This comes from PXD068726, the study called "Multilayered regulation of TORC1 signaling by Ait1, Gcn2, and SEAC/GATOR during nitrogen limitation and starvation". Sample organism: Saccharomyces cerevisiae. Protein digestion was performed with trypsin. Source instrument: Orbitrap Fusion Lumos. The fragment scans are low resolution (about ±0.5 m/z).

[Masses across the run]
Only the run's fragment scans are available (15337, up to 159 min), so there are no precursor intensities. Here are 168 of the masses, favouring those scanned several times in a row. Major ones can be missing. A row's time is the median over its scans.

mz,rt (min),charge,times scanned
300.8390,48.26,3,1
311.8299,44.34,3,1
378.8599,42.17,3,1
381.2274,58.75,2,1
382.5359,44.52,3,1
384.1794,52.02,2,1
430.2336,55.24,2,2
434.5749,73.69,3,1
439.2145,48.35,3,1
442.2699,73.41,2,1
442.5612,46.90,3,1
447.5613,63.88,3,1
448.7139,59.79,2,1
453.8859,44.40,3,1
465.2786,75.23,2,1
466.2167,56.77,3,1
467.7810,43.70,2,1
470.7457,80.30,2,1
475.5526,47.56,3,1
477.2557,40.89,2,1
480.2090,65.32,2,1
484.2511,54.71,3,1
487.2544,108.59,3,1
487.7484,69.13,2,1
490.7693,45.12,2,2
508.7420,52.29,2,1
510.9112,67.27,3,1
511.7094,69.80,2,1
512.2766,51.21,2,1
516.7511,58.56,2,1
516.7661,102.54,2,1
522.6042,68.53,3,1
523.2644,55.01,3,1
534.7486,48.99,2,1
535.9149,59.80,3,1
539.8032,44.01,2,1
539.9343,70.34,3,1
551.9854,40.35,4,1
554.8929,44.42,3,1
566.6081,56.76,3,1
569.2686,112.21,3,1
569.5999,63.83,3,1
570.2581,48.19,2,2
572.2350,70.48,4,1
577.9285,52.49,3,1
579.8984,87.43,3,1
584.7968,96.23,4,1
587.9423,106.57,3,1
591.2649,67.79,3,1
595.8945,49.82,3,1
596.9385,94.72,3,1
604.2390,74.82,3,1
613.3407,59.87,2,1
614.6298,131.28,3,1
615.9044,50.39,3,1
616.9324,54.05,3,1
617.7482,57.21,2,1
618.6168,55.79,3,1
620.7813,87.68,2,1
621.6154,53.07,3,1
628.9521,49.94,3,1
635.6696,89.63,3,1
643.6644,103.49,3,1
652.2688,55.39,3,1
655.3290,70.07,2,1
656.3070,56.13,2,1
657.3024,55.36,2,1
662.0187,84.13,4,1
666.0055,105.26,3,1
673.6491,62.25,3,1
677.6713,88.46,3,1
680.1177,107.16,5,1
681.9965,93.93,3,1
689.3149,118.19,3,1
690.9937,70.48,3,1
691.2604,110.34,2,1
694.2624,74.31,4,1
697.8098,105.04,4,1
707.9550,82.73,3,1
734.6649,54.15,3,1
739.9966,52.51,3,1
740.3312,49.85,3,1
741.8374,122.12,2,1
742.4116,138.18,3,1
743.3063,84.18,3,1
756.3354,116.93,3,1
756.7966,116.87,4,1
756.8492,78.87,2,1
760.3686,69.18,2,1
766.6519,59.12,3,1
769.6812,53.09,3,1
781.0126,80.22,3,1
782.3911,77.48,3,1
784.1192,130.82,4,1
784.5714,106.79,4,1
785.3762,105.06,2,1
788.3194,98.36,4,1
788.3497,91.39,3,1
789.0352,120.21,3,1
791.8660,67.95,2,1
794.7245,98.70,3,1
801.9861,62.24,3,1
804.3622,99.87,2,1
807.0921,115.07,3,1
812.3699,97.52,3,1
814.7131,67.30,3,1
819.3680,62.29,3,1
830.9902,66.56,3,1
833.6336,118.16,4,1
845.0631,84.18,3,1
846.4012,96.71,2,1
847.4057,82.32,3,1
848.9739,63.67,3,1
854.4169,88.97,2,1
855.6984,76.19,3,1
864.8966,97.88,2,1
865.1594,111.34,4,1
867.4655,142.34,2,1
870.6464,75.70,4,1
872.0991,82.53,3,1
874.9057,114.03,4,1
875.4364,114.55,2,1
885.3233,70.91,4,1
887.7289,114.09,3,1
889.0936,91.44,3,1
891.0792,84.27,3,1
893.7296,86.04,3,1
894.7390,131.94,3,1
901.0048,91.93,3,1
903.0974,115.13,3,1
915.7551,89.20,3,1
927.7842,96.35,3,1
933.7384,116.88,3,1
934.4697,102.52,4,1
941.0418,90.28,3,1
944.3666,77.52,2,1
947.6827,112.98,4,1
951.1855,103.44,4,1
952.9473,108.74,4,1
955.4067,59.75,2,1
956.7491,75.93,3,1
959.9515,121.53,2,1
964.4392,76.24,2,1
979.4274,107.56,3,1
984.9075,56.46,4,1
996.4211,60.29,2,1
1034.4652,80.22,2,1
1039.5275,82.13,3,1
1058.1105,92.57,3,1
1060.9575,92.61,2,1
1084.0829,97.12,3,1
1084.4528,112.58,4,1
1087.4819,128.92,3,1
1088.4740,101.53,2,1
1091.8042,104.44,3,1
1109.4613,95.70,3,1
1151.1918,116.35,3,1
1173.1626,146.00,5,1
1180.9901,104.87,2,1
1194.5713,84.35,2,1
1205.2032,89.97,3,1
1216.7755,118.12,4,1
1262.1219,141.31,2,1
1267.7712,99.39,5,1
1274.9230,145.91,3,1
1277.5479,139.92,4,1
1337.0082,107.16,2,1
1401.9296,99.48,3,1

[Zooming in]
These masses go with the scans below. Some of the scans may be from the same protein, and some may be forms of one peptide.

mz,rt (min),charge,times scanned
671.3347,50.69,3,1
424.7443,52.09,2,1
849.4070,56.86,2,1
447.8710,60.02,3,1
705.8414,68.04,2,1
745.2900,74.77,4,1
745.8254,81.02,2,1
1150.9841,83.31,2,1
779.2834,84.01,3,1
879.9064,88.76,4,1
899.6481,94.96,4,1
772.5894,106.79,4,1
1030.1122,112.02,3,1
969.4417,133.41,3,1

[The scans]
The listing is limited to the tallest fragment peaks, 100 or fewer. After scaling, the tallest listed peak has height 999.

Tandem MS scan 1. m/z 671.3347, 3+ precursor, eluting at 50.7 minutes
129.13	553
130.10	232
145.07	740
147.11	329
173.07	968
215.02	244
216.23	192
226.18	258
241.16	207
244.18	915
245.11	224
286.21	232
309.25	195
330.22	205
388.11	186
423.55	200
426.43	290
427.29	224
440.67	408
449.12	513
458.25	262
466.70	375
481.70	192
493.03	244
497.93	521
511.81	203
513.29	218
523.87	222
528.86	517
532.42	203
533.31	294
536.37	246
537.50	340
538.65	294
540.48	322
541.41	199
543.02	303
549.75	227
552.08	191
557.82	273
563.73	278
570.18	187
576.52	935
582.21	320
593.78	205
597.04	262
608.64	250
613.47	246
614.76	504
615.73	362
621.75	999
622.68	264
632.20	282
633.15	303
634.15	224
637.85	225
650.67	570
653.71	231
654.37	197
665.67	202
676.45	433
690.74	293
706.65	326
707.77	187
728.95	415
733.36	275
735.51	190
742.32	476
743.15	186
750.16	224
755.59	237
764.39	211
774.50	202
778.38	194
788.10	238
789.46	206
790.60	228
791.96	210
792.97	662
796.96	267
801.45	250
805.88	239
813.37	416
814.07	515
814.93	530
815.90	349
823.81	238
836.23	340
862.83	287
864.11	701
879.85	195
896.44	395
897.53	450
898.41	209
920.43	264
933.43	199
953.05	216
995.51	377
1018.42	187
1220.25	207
Proposed peptide: TAITASSKEEPSAARTS(ph)PK
Estimated confidence: 85%
Alternative assignments: TAITASSKEEPSAART(ph)SPK (confidence 10%)
From: Coronin-like protein (CRN1, Q06440)
Ions assigned (first sequence): 173.07 -> b2, 576.52 -> y16(3+), 244.18 -> y2, 145.07 -> a2, 864.11 -> y16(2+), 129.13 -> y1-18, 497.93 -> y9(2+), 897.53 -> y8, 813.37 -> y15(2+), 836.23 -> b17-98(2+), 147.11 -> y1, 690.74 -> y12(2+), 632.20 -> b7, 920.43 -> y17(2+), 458.25 -> b5, 226.18 -> y2-18, 801.45 -> b16(2+), 286.21 -> b3, 898.41 -> y8 isotope, 665.67 -> p-18(3+), 933.43 -> b18(2+), 1018.42 -> b10

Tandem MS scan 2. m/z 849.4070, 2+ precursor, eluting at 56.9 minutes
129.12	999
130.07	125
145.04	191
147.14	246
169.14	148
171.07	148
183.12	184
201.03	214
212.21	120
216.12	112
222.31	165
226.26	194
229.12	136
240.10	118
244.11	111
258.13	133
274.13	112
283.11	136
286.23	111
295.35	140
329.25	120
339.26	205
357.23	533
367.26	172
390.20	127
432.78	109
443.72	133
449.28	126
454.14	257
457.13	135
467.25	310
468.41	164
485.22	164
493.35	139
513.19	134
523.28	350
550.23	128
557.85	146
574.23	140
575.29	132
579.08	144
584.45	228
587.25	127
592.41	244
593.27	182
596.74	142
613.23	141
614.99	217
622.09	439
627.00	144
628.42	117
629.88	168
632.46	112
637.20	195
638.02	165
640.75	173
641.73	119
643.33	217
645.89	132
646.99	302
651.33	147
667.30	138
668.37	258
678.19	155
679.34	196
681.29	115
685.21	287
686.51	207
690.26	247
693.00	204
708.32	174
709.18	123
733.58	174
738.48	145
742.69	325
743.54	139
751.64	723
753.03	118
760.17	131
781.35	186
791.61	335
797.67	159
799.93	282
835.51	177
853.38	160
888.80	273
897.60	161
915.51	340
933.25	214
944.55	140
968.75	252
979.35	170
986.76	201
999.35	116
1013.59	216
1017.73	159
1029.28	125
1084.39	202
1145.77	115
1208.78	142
Proposed peptide: EVKQEAPKS(ph)PS(ph)PLK
Estimated confidence: 99%
Alternative assignments: -
From: Coronin-like protein (CRN1, Q06440)
Ions assigned: 129.12 -> y1-18, 357.23 -> y3 or b3, 622.09 -> b11-98(2+) or y11-98(2+), 523.28 -> y5-98, 915.51 -> y8-98, 467.25 -> b4-18, 668.37 -> b6-17, 690.26 -> y6-98, 147.14 -> y1, 1013.59 -> y8, 339.26 -> b3-18 or y3-18, 485.22 -> b4, 667.30 -> b6-18, 229.12 -> b2, 329.25 -> a3

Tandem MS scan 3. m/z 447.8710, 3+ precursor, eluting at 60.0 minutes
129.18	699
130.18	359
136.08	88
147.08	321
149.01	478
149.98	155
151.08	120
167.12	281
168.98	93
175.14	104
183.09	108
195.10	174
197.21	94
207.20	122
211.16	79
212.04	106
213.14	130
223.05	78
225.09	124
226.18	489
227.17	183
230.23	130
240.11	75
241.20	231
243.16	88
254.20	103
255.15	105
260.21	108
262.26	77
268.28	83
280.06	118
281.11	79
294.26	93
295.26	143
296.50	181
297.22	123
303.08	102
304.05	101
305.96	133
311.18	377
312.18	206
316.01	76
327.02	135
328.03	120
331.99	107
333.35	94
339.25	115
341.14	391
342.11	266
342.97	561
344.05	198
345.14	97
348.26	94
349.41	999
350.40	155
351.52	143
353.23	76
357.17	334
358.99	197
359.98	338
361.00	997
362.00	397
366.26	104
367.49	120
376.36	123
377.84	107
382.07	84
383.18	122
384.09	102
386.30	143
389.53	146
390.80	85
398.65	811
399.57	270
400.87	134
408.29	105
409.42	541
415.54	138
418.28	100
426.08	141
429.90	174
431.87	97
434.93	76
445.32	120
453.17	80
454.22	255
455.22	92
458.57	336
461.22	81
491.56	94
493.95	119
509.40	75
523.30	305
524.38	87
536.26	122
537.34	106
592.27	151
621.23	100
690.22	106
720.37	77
Proposed peptide: QEAPKS(ph)PS(ph)PLK
Estimated confidence: 98%
Alternative assignments: -
From: Coronin-like protein (CRN1, Q06440)
Ions assigned: 361.00 -> b6(2+) or b7-98(2+), 129.18 -> y1-18, 311.18 -> y5(2+), 458.57 -> y7(2+) or y8-98(2+), 357.17 -> y3, 147.08 -> y1, 415.54 -> p-98(3+), 260.21 -> y2, 621.23 -> y5, 262.26 -> y5-98(2+), 720.37 -> b7-98, 240.11 -> b2-18

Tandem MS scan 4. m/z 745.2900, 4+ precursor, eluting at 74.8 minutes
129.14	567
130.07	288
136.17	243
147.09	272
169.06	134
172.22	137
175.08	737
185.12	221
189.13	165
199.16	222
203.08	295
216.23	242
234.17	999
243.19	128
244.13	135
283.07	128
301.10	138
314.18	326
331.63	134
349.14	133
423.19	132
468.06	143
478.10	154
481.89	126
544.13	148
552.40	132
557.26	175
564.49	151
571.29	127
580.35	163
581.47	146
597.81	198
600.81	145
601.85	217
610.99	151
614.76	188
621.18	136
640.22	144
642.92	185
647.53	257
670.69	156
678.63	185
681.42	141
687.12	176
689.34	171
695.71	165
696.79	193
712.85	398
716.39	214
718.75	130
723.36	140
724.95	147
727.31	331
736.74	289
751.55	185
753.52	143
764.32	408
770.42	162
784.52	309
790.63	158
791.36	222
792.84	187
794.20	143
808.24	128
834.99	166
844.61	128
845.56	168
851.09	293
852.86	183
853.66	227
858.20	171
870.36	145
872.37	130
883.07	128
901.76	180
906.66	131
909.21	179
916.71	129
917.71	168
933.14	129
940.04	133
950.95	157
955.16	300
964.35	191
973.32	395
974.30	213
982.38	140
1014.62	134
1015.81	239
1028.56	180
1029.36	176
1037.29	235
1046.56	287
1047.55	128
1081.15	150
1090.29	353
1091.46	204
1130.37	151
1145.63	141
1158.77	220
Proposed peptide: not identified

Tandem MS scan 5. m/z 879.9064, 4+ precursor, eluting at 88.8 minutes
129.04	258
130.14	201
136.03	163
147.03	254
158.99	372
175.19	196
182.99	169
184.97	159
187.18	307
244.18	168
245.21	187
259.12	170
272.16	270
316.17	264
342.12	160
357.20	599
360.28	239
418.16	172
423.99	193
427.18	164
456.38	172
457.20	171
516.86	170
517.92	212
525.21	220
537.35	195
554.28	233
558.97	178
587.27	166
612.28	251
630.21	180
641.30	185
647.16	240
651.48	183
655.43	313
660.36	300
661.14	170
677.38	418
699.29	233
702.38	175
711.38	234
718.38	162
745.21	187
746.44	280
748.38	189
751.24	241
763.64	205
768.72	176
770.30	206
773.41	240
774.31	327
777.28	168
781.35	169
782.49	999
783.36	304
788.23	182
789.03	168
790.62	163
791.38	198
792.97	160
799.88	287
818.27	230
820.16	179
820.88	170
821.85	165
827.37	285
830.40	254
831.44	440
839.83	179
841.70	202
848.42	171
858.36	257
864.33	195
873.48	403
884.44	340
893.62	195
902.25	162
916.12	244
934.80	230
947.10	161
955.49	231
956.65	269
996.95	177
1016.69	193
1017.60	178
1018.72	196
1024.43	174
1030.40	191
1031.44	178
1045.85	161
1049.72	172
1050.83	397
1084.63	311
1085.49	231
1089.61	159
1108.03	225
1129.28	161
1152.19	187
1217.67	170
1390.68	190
Proposed peptide: KSSDIDQVNNAEDPSRDTSGWEEADDEPAPIK with an M+1 precursor
Estimated confidence: 98%
Alternative assignments: -
From: Coronin-like protein (CRN1, Q06440)
Ions assigned: 782.49 -> y21(3+), 357.20 -> y3, 873.48 -> b8, 1050.83 -> y19(2+), 158.99 -> immonium W, 884.44 -> y8, 774.31 -> b7, 1084.63 -> y10, 129.04 -> y1-18, 147.03 -> y1, 955.49 -> y9, 1085.49 -> y10 isotope, 1108.03 -> y20(2+), 525.21 -> y5, 1030.40 -> b19(2+) or b28(3+), 1152.19 -> b21(2+), 651.48 -> b12(2+), 418.16 -> b4

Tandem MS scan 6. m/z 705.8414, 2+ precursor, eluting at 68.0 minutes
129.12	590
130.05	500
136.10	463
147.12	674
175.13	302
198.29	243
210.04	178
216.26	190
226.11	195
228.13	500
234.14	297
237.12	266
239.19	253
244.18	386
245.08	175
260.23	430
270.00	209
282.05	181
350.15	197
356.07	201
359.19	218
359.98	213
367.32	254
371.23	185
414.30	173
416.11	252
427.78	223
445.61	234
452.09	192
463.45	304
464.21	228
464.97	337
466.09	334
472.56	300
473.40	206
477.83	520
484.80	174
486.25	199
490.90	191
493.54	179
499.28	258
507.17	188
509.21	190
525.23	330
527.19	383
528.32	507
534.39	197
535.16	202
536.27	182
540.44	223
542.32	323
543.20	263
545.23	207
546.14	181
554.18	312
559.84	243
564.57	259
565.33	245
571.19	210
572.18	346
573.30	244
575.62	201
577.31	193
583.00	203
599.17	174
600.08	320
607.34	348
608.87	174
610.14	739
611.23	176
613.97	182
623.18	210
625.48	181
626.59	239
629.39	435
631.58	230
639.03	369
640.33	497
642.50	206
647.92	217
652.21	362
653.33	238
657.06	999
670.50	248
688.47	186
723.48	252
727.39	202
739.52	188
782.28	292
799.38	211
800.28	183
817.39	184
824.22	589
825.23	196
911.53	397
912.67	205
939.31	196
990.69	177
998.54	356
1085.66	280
Proposed peptide: S(ph)ASSSSTINHVLK
Estimated confidence: 65%
Alternative assignments: SAS(ph)SSSTINHVLK (confidence 25%)
From: Coronin-like protein (CRN1, Q06440)
Ions assigned (first sequence): 657.06 -> p-98(2+), 147.12 -> y1, 129.12 -> y1-18, 477.83 -> b10-98(2+), 228.13 -> b3-98, 260.23 -> y2, 911.53 -> y8, 527.19 -> b11-98(2+) or b10(2+), 998.54 -> y9, 1085.66 -> y10, 723.48 -> y6, 359.19 -> y3, 912.67 -> y8 isotope, 817.39 -> b9-98

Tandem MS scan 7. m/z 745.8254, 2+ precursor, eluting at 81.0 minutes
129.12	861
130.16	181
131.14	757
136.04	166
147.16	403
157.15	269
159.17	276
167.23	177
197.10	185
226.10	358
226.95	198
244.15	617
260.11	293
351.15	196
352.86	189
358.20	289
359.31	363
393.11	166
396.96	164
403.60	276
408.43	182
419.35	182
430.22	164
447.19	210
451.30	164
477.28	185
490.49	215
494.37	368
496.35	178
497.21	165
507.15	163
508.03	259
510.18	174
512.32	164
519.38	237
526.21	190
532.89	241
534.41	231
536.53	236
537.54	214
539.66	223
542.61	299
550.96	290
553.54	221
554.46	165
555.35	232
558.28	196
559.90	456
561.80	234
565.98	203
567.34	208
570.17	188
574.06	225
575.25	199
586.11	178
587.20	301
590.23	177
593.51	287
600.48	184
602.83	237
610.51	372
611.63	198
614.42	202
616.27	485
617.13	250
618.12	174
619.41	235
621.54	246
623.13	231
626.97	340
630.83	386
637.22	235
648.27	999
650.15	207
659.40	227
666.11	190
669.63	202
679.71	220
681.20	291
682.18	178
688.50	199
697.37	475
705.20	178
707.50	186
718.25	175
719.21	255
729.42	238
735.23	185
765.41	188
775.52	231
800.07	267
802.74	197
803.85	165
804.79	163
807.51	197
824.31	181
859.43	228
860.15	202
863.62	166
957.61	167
Proposed peptide: SASS(ph)SS(ph)TINHVLK
Estimated confidence: 20%
Alternative assignments: SAS(ph)SSS(ph)TINHVLK (confidence 15%); S(ph)ASSSS(ph)TINHVLK (confidence 15%); SASS(ph)S(ph)STINHVLK (confidence 15%)
From: Coronin-like protein (CRN1, Q06440), if the peptide is right
Ions assigned (first sequence): 129.12 -> y1-18, 131.14 -> a2, 616.27 -> b11(2+), 147.16 -> y1, 610.51 -> y5, 359.31 -> y3, 260.11 -> y2, 159.17 -> b2, 611.63 -> y5 isotope, 496.35 -> y4

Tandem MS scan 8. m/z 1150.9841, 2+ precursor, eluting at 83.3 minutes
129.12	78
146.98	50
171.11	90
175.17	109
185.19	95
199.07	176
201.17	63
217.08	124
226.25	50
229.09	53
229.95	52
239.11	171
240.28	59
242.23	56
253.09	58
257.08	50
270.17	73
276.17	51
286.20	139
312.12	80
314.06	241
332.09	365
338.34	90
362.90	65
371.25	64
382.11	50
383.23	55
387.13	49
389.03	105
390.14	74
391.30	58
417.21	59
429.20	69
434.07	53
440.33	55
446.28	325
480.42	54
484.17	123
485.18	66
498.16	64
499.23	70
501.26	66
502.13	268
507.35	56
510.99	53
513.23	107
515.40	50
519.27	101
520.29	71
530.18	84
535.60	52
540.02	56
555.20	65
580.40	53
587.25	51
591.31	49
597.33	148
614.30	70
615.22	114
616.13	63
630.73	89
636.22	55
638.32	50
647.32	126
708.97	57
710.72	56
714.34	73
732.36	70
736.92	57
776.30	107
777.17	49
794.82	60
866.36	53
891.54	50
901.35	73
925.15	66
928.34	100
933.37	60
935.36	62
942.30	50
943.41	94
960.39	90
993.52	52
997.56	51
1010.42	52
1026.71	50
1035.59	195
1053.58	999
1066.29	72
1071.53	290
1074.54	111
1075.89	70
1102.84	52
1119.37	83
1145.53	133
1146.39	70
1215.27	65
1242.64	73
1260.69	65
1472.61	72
Proposed peptide: DTDIGLVNDDANS(ph)DEKENEK
Estimated confidence: 99%
Alternative assignments: -
From: Multiple RNA-binding domain-containing protein 1 (MRD1, Q06106)
Ions assigned: 332.09 -> b3, 502.13 -> b5, 314.06 -> b3-18, 199.07 -> b2-18, 597.33 -> b6-18, 1145.53 -> y10-98, 647.32 -> y5, 217.08 -> b2, 484.17 -> b5-18, 615.22 -> b6, 1074.54 -> y9-98, 776.30 -> y6, 519.27 -> y4, 943.41 -> b9, 960.39 -> y8-98, 630.73 -> y11-98(2+), 129.12 -> y1-18, 390.14 -> y3, 714.34 -> b7, 1146.39 -> y10-98 isotope, 501.26 -> y4-18, 417.21 -> a4, 276.17 -> y2, 587.25 -> a6, 146.98 -> y1, 777.17 -> y6 isotope

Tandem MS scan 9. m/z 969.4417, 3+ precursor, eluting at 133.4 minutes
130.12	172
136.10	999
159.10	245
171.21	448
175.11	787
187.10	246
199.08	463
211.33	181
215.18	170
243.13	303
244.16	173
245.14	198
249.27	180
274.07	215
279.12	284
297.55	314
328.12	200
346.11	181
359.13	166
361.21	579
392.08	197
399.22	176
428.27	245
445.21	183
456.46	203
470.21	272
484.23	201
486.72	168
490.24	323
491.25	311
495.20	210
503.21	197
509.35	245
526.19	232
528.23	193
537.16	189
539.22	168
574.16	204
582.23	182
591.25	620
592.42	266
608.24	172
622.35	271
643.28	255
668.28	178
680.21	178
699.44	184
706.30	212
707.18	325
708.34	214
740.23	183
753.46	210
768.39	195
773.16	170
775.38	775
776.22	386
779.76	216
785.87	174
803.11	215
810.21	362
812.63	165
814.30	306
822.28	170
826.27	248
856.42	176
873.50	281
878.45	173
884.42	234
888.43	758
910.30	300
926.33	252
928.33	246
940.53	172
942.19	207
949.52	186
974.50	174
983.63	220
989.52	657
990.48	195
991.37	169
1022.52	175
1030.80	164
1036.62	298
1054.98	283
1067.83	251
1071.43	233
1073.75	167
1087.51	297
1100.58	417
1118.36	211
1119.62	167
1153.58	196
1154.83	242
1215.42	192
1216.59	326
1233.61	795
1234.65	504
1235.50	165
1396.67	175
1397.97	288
Proposed peptide: VVEGLENDASGVELYDETLS(ph)DTESVR
Estimated confidence: 99%
Alternative assignments: -
From: SIT4-associating protein SAP190 (SAP190, P36123)
Ions assigned: 136.10 -> immonium Y, 1233.61 -> y11-98, 175.11 -> y1, 775.38 -> y7-98, 888.43 -> y8-98, 989.52 -> y9-98, 591.25 -> y5, 361.21 -> y3, 1234.65 -> y11-98 isotope, 199.08 -> b2, 171.21 -> a2, 776.22 -> y7-98 isotope, 1216.59 -> y10, 707.18 -> b14(2+), 490.24 -> y4, 1087.51 -> y9, 592.42 -> y5 isotope, 1071.43 -> b11, 274.07 -> y2, 706.30 -> y6, 328.12 -> b3, 856.42 -> b8, 1396.67 -> y12-98

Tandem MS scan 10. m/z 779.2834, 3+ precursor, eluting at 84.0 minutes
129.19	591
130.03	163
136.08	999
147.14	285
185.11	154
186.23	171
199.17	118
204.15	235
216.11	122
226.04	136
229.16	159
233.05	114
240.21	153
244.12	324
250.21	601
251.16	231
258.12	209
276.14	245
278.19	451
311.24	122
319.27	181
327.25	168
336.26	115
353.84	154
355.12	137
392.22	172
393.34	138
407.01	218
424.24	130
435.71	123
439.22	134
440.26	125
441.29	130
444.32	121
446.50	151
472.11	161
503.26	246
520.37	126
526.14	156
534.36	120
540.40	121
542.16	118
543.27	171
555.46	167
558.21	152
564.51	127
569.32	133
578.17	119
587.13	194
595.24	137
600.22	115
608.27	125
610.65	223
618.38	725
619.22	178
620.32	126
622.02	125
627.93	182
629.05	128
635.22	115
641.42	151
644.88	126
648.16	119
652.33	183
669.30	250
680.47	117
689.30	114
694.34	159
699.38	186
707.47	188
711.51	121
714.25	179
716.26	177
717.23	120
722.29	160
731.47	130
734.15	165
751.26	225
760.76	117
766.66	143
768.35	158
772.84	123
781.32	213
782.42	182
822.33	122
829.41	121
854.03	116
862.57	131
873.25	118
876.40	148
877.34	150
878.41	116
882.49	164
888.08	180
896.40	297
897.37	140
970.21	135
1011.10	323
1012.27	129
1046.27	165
Proposed peptide: NYYNNVETNDDDYDS(ph)DDGK
Estimated confidence: 99%
Alternative assignments: -
From: SIT4-associating protein SAP190 (SAP190, P36123)
Ions assigned: 136.08 -> immonium Y, 618.38 -> y6-98, 250.21 -> a2, 129.19 -> y1-18, 278.19 -> b2, 896.40 -> y8-98, 147.14 -> y1, 669.30 -> b5, 503.26 -> y5-98, 204.15 -> y2, 781.32 -> y7-98, 319.27 -> y3, 619.22 -> y6-98 isotope, 716.26 -> y6, 555.46 -> y9(2+) or b4, 768.35 -> b6, 441.29 -> b3

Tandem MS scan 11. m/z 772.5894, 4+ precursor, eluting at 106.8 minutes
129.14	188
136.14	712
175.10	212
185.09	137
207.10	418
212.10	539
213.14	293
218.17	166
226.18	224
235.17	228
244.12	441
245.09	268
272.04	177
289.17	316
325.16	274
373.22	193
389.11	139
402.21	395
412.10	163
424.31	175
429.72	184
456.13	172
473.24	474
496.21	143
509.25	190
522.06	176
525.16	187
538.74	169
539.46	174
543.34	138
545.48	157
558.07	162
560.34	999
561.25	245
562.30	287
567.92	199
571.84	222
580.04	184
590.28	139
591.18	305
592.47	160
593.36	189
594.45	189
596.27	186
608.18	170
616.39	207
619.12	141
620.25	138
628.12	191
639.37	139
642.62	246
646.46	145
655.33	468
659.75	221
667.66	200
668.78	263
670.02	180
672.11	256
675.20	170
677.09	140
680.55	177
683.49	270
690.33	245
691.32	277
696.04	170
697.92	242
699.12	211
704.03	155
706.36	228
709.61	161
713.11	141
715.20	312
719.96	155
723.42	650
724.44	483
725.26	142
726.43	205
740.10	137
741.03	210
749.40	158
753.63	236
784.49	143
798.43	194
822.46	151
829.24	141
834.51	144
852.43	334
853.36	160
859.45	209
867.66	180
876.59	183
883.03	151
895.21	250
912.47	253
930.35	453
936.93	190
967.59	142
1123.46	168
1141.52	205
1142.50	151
Proposed peptide: EENNKDEAPNLVIENES(ph)DDEYSALNR
Estimated confidence: 99%
Alternative assignments: -
From: Multiple RNA-binding domain-containing protein 1 (MRD1, Q06106)
Ions assigned: 560.34 -> y5, 136.14 -> immonium Y, 723.42 -> y6, 473.24 -> y4, 930.35 -> b8, 244.12 -> b4(2+), 402.21 -> y3, 852.43 -> y7, 289.17 -> y2, 561.25 -> y5 isotope, 706.36 -> y6-17, 175.10 -> y1, 1141.52 -> b10, 798.43 -> b14(2+), 373.22 -> b3, 1123.46 -> b10-18, 853.36 -> y7 isotope, 1142.50 -> b10 isotope, 967.59 -> y8, 543.34 -> y5-17

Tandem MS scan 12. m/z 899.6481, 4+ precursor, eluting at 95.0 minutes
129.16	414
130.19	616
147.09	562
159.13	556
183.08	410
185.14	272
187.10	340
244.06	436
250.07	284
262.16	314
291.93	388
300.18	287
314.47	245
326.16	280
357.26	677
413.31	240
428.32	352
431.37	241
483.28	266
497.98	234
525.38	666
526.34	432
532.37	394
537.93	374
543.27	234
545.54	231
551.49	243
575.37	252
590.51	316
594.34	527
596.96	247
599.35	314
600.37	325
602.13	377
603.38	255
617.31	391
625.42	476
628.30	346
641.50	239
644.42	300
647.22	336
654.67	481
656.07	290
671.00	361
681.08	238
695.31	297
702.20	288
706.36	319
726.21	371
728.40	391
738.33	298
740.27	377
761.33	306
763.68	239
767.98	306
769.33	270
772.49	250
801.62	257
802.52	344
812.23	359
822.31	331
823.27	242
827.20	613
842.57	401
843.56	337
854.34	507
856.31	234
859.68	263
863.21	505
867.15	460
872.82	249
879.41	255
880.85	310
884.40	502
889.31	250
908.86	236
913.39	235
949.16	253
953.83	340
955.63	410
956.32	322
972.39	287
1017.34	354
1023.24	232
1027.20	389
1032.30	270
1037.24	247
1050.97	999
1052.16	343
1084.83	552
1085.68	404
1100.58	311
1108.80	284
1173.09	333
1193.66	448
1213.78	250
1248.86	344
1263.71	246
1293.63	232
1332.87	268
Proposed peptide: KS(ph)SDIDQVNNAEDPSRDTSGWEEADDEPAPIK
Estimated confidence: 55%
Alternative assignments: KSS(ph)DIDQVNNAEDPSRDTSGWEEADDEPAPIK (confidence 45%)
From: Coronin-like protein (CRN1, Q06440)
Ions assigned (first sequence): 1050.97 -> y19(2+), 357.26 -> y3, 525.38 -> y5, 147.09 -> y1, 159.13 -> immonium W, 854.34 -> b7, 884.40 -> y8, 129.16 -> y1-18, 955.63 -> y9, 1027.20 -> b18(2+), 726.21 -> b6, 428.32 -> y4, 628.30 -> b6-98, 880.85 -> y16(2+), 769.33 -> y7, 772.49 -> y14(2+), 1213.78 -> y11

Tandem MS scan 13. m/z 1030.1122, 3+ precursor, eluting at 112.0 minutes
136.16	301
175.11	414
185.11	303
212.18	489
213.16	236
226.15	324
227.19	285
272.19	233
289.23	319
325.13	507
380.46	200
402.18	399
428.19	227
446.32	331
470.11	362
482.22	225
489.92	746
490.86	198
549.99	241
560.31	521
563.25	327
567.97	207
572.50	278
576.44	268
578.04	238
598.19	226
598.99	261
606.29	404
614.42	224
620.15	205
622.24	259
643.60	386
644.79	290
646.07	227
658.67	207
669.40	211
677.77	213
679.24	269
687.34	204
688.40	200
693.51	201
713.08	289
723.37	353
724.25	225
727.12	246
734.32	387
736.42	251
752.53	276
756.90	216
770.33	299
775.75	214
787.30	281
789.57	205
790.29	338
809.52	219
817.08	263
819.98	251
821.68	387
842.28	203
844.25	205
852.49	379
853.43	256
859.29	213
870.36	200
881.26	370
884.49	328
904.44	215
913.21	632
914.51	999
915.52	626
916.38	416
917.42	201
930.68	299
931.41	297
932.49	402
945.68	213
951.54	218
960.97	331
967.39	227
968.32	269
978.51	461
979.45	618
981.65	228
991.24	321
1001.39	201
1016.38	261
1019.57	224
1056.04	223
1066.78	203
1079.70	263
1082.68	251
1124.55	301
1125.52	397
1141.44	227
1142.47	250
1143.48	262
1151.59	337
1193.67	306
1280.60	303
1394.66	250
Proposed peptide: EENNKDEAPNLVIENES(ph)DDEYSALNR with an M+1 precursor
Estimated confidence: 75%
Alternative assignments: -
From: Multiple RNA-binding domain-containing protein 1 (MRD1, Q06106), if the peptide is right
Ions assigned: 560.31 -> y5, 175.11 -> y1, 402.18 -> y3, 734.32 -> b13(2+), 852.49 -> y7, 470.11 -> b4-17, 723.37 -> y6, 289.23 -> y2, 1280.60 -> y11-98, 136.16 -> immonium Y, 576.44 -> y10-98(2+), 1079.70 -> y18(2+), 853.43 -> y7 isotope, 1394.66 -> y12-98, 967.39 -> y8, 1141.44 -> b10, 859.29 -> b7, 789.57 -> b14-18(2+), 842.28 -> b7-17

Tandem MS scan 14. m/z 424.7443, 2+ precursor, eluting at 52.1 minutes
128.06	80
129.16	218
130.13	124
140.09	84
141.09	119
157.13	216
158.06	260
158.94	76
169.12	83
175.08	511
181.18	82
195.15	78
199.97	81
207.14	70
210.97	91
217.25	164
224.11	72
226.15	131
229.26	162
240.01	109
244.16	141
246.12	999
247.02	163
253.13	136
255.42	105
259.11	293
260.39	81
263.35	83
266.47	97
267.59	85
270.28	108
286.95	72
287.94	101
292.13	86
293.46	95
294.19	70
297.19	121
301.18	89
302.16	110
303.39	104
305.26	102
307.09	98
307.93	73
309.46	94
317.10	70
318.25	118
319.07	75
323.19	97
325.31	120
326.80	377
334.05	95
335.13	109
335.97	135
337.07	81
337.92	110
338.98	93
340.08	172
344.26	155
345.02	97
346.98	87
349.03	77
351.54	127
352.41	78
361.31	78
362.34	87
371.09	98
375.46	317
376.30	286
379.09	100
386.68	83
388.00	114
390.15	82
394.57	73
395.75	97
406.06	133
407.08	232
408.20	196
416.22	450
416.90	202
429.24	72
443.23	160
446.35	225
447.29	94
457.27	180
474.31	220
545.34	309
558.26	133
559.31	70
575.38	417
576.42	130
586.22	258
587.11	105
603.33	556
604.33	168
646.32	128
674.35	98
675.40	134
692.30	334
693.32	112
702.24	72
Proposed peptide: RFGIEAR
Estimated confidence: 85%
Alternative assignments: -
From: Homocysteine/cysteine synthase (MET17, P06106)
Ions assigned: 246.12 -> y2, 603.33 -> b5, 175.08 -> y1, 416.22 -> p-18(2+), 692.30 -> y6, 545.34 -> y5, 158.06 -> y1-17, 474.31 -> b4, 129.16 -> a1, 157.13 -> y1-18, 457.27 -> b4-17, 604.33 -> b5 isotope, 344.26 -> b3-17, 693.32 -> y6 isotope, 674.35 -> b6, 361.31 -> b3

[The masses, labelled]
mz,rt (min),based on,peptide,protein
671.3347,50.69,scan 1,TAITASSKEEPSAARTS(ph)PK (site uncertain),CRN1
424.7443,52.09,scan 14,RFGIEAR,MET17
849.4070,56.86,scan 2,EVKQEAPKS(ph)PS(ph)PLK,CRN1
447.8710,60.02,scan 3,QEAPKS(ph)PS(ph)PLK,CRN1
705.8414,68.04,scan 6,S(ph)ASSSSTINHVLK (site uncertain),CRN1
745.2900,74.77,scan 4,unlabelled,-
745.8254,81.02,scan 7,SASS(ph)SS(ph)TINHVLK (only a guess),"CRN1, if the peptide is right"
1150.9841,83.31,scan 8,DTDIGLVNDDANS(ph)DEKENEK,MRD1
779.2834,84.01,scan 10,NYYNNVETNDDDYDS(ph)DDGK,SAP190
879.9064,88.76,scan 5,KSSDIDQVNNAEDPSRDTSGWEEADDEPAPIK with an M+1 precursor,CRN1
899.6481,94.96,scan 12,KS(ph)SDIDQVNNAEDPSRDTSGWEEADDEPAPIK (site uncertain),CRN1
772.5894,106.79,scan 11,EENNKDEAPNLVIENES(ph)DDEYSALNR,MRD1
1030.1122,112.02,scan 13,EENNKDEAPNLVIENES(ph)DDEYSALNR with an M+1 precursor (uncertain),"MRD1, if the peptide is right"
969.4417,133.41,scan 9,VVEGLENDASGVELYDETLS(ph)DTESVR,SAP190

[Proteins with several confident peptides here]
- Scans 1, 2, 3, 5, 6 and 12: 5 peptides of Coronin-like protein (CRN1, Q06440). These scans cover residues 446-472, 483-514 and 585-603 of its 651 residues. Scan 7 may belong here too.
- Scans 8 and 11: 2 peptides of Multiple RNA-binding domain-containing protein 1 (MRD1, Q06106). These scans cover residues 204-229 and 252-271 of its 887 residues. Scan 13 may belong here too.
- Scans 9 and 10: 2 peptides of SIT4-associating protein SAP190 (SAP190, P36123). These scans cover residues 585-610 and 843-861 of its 1033 residues.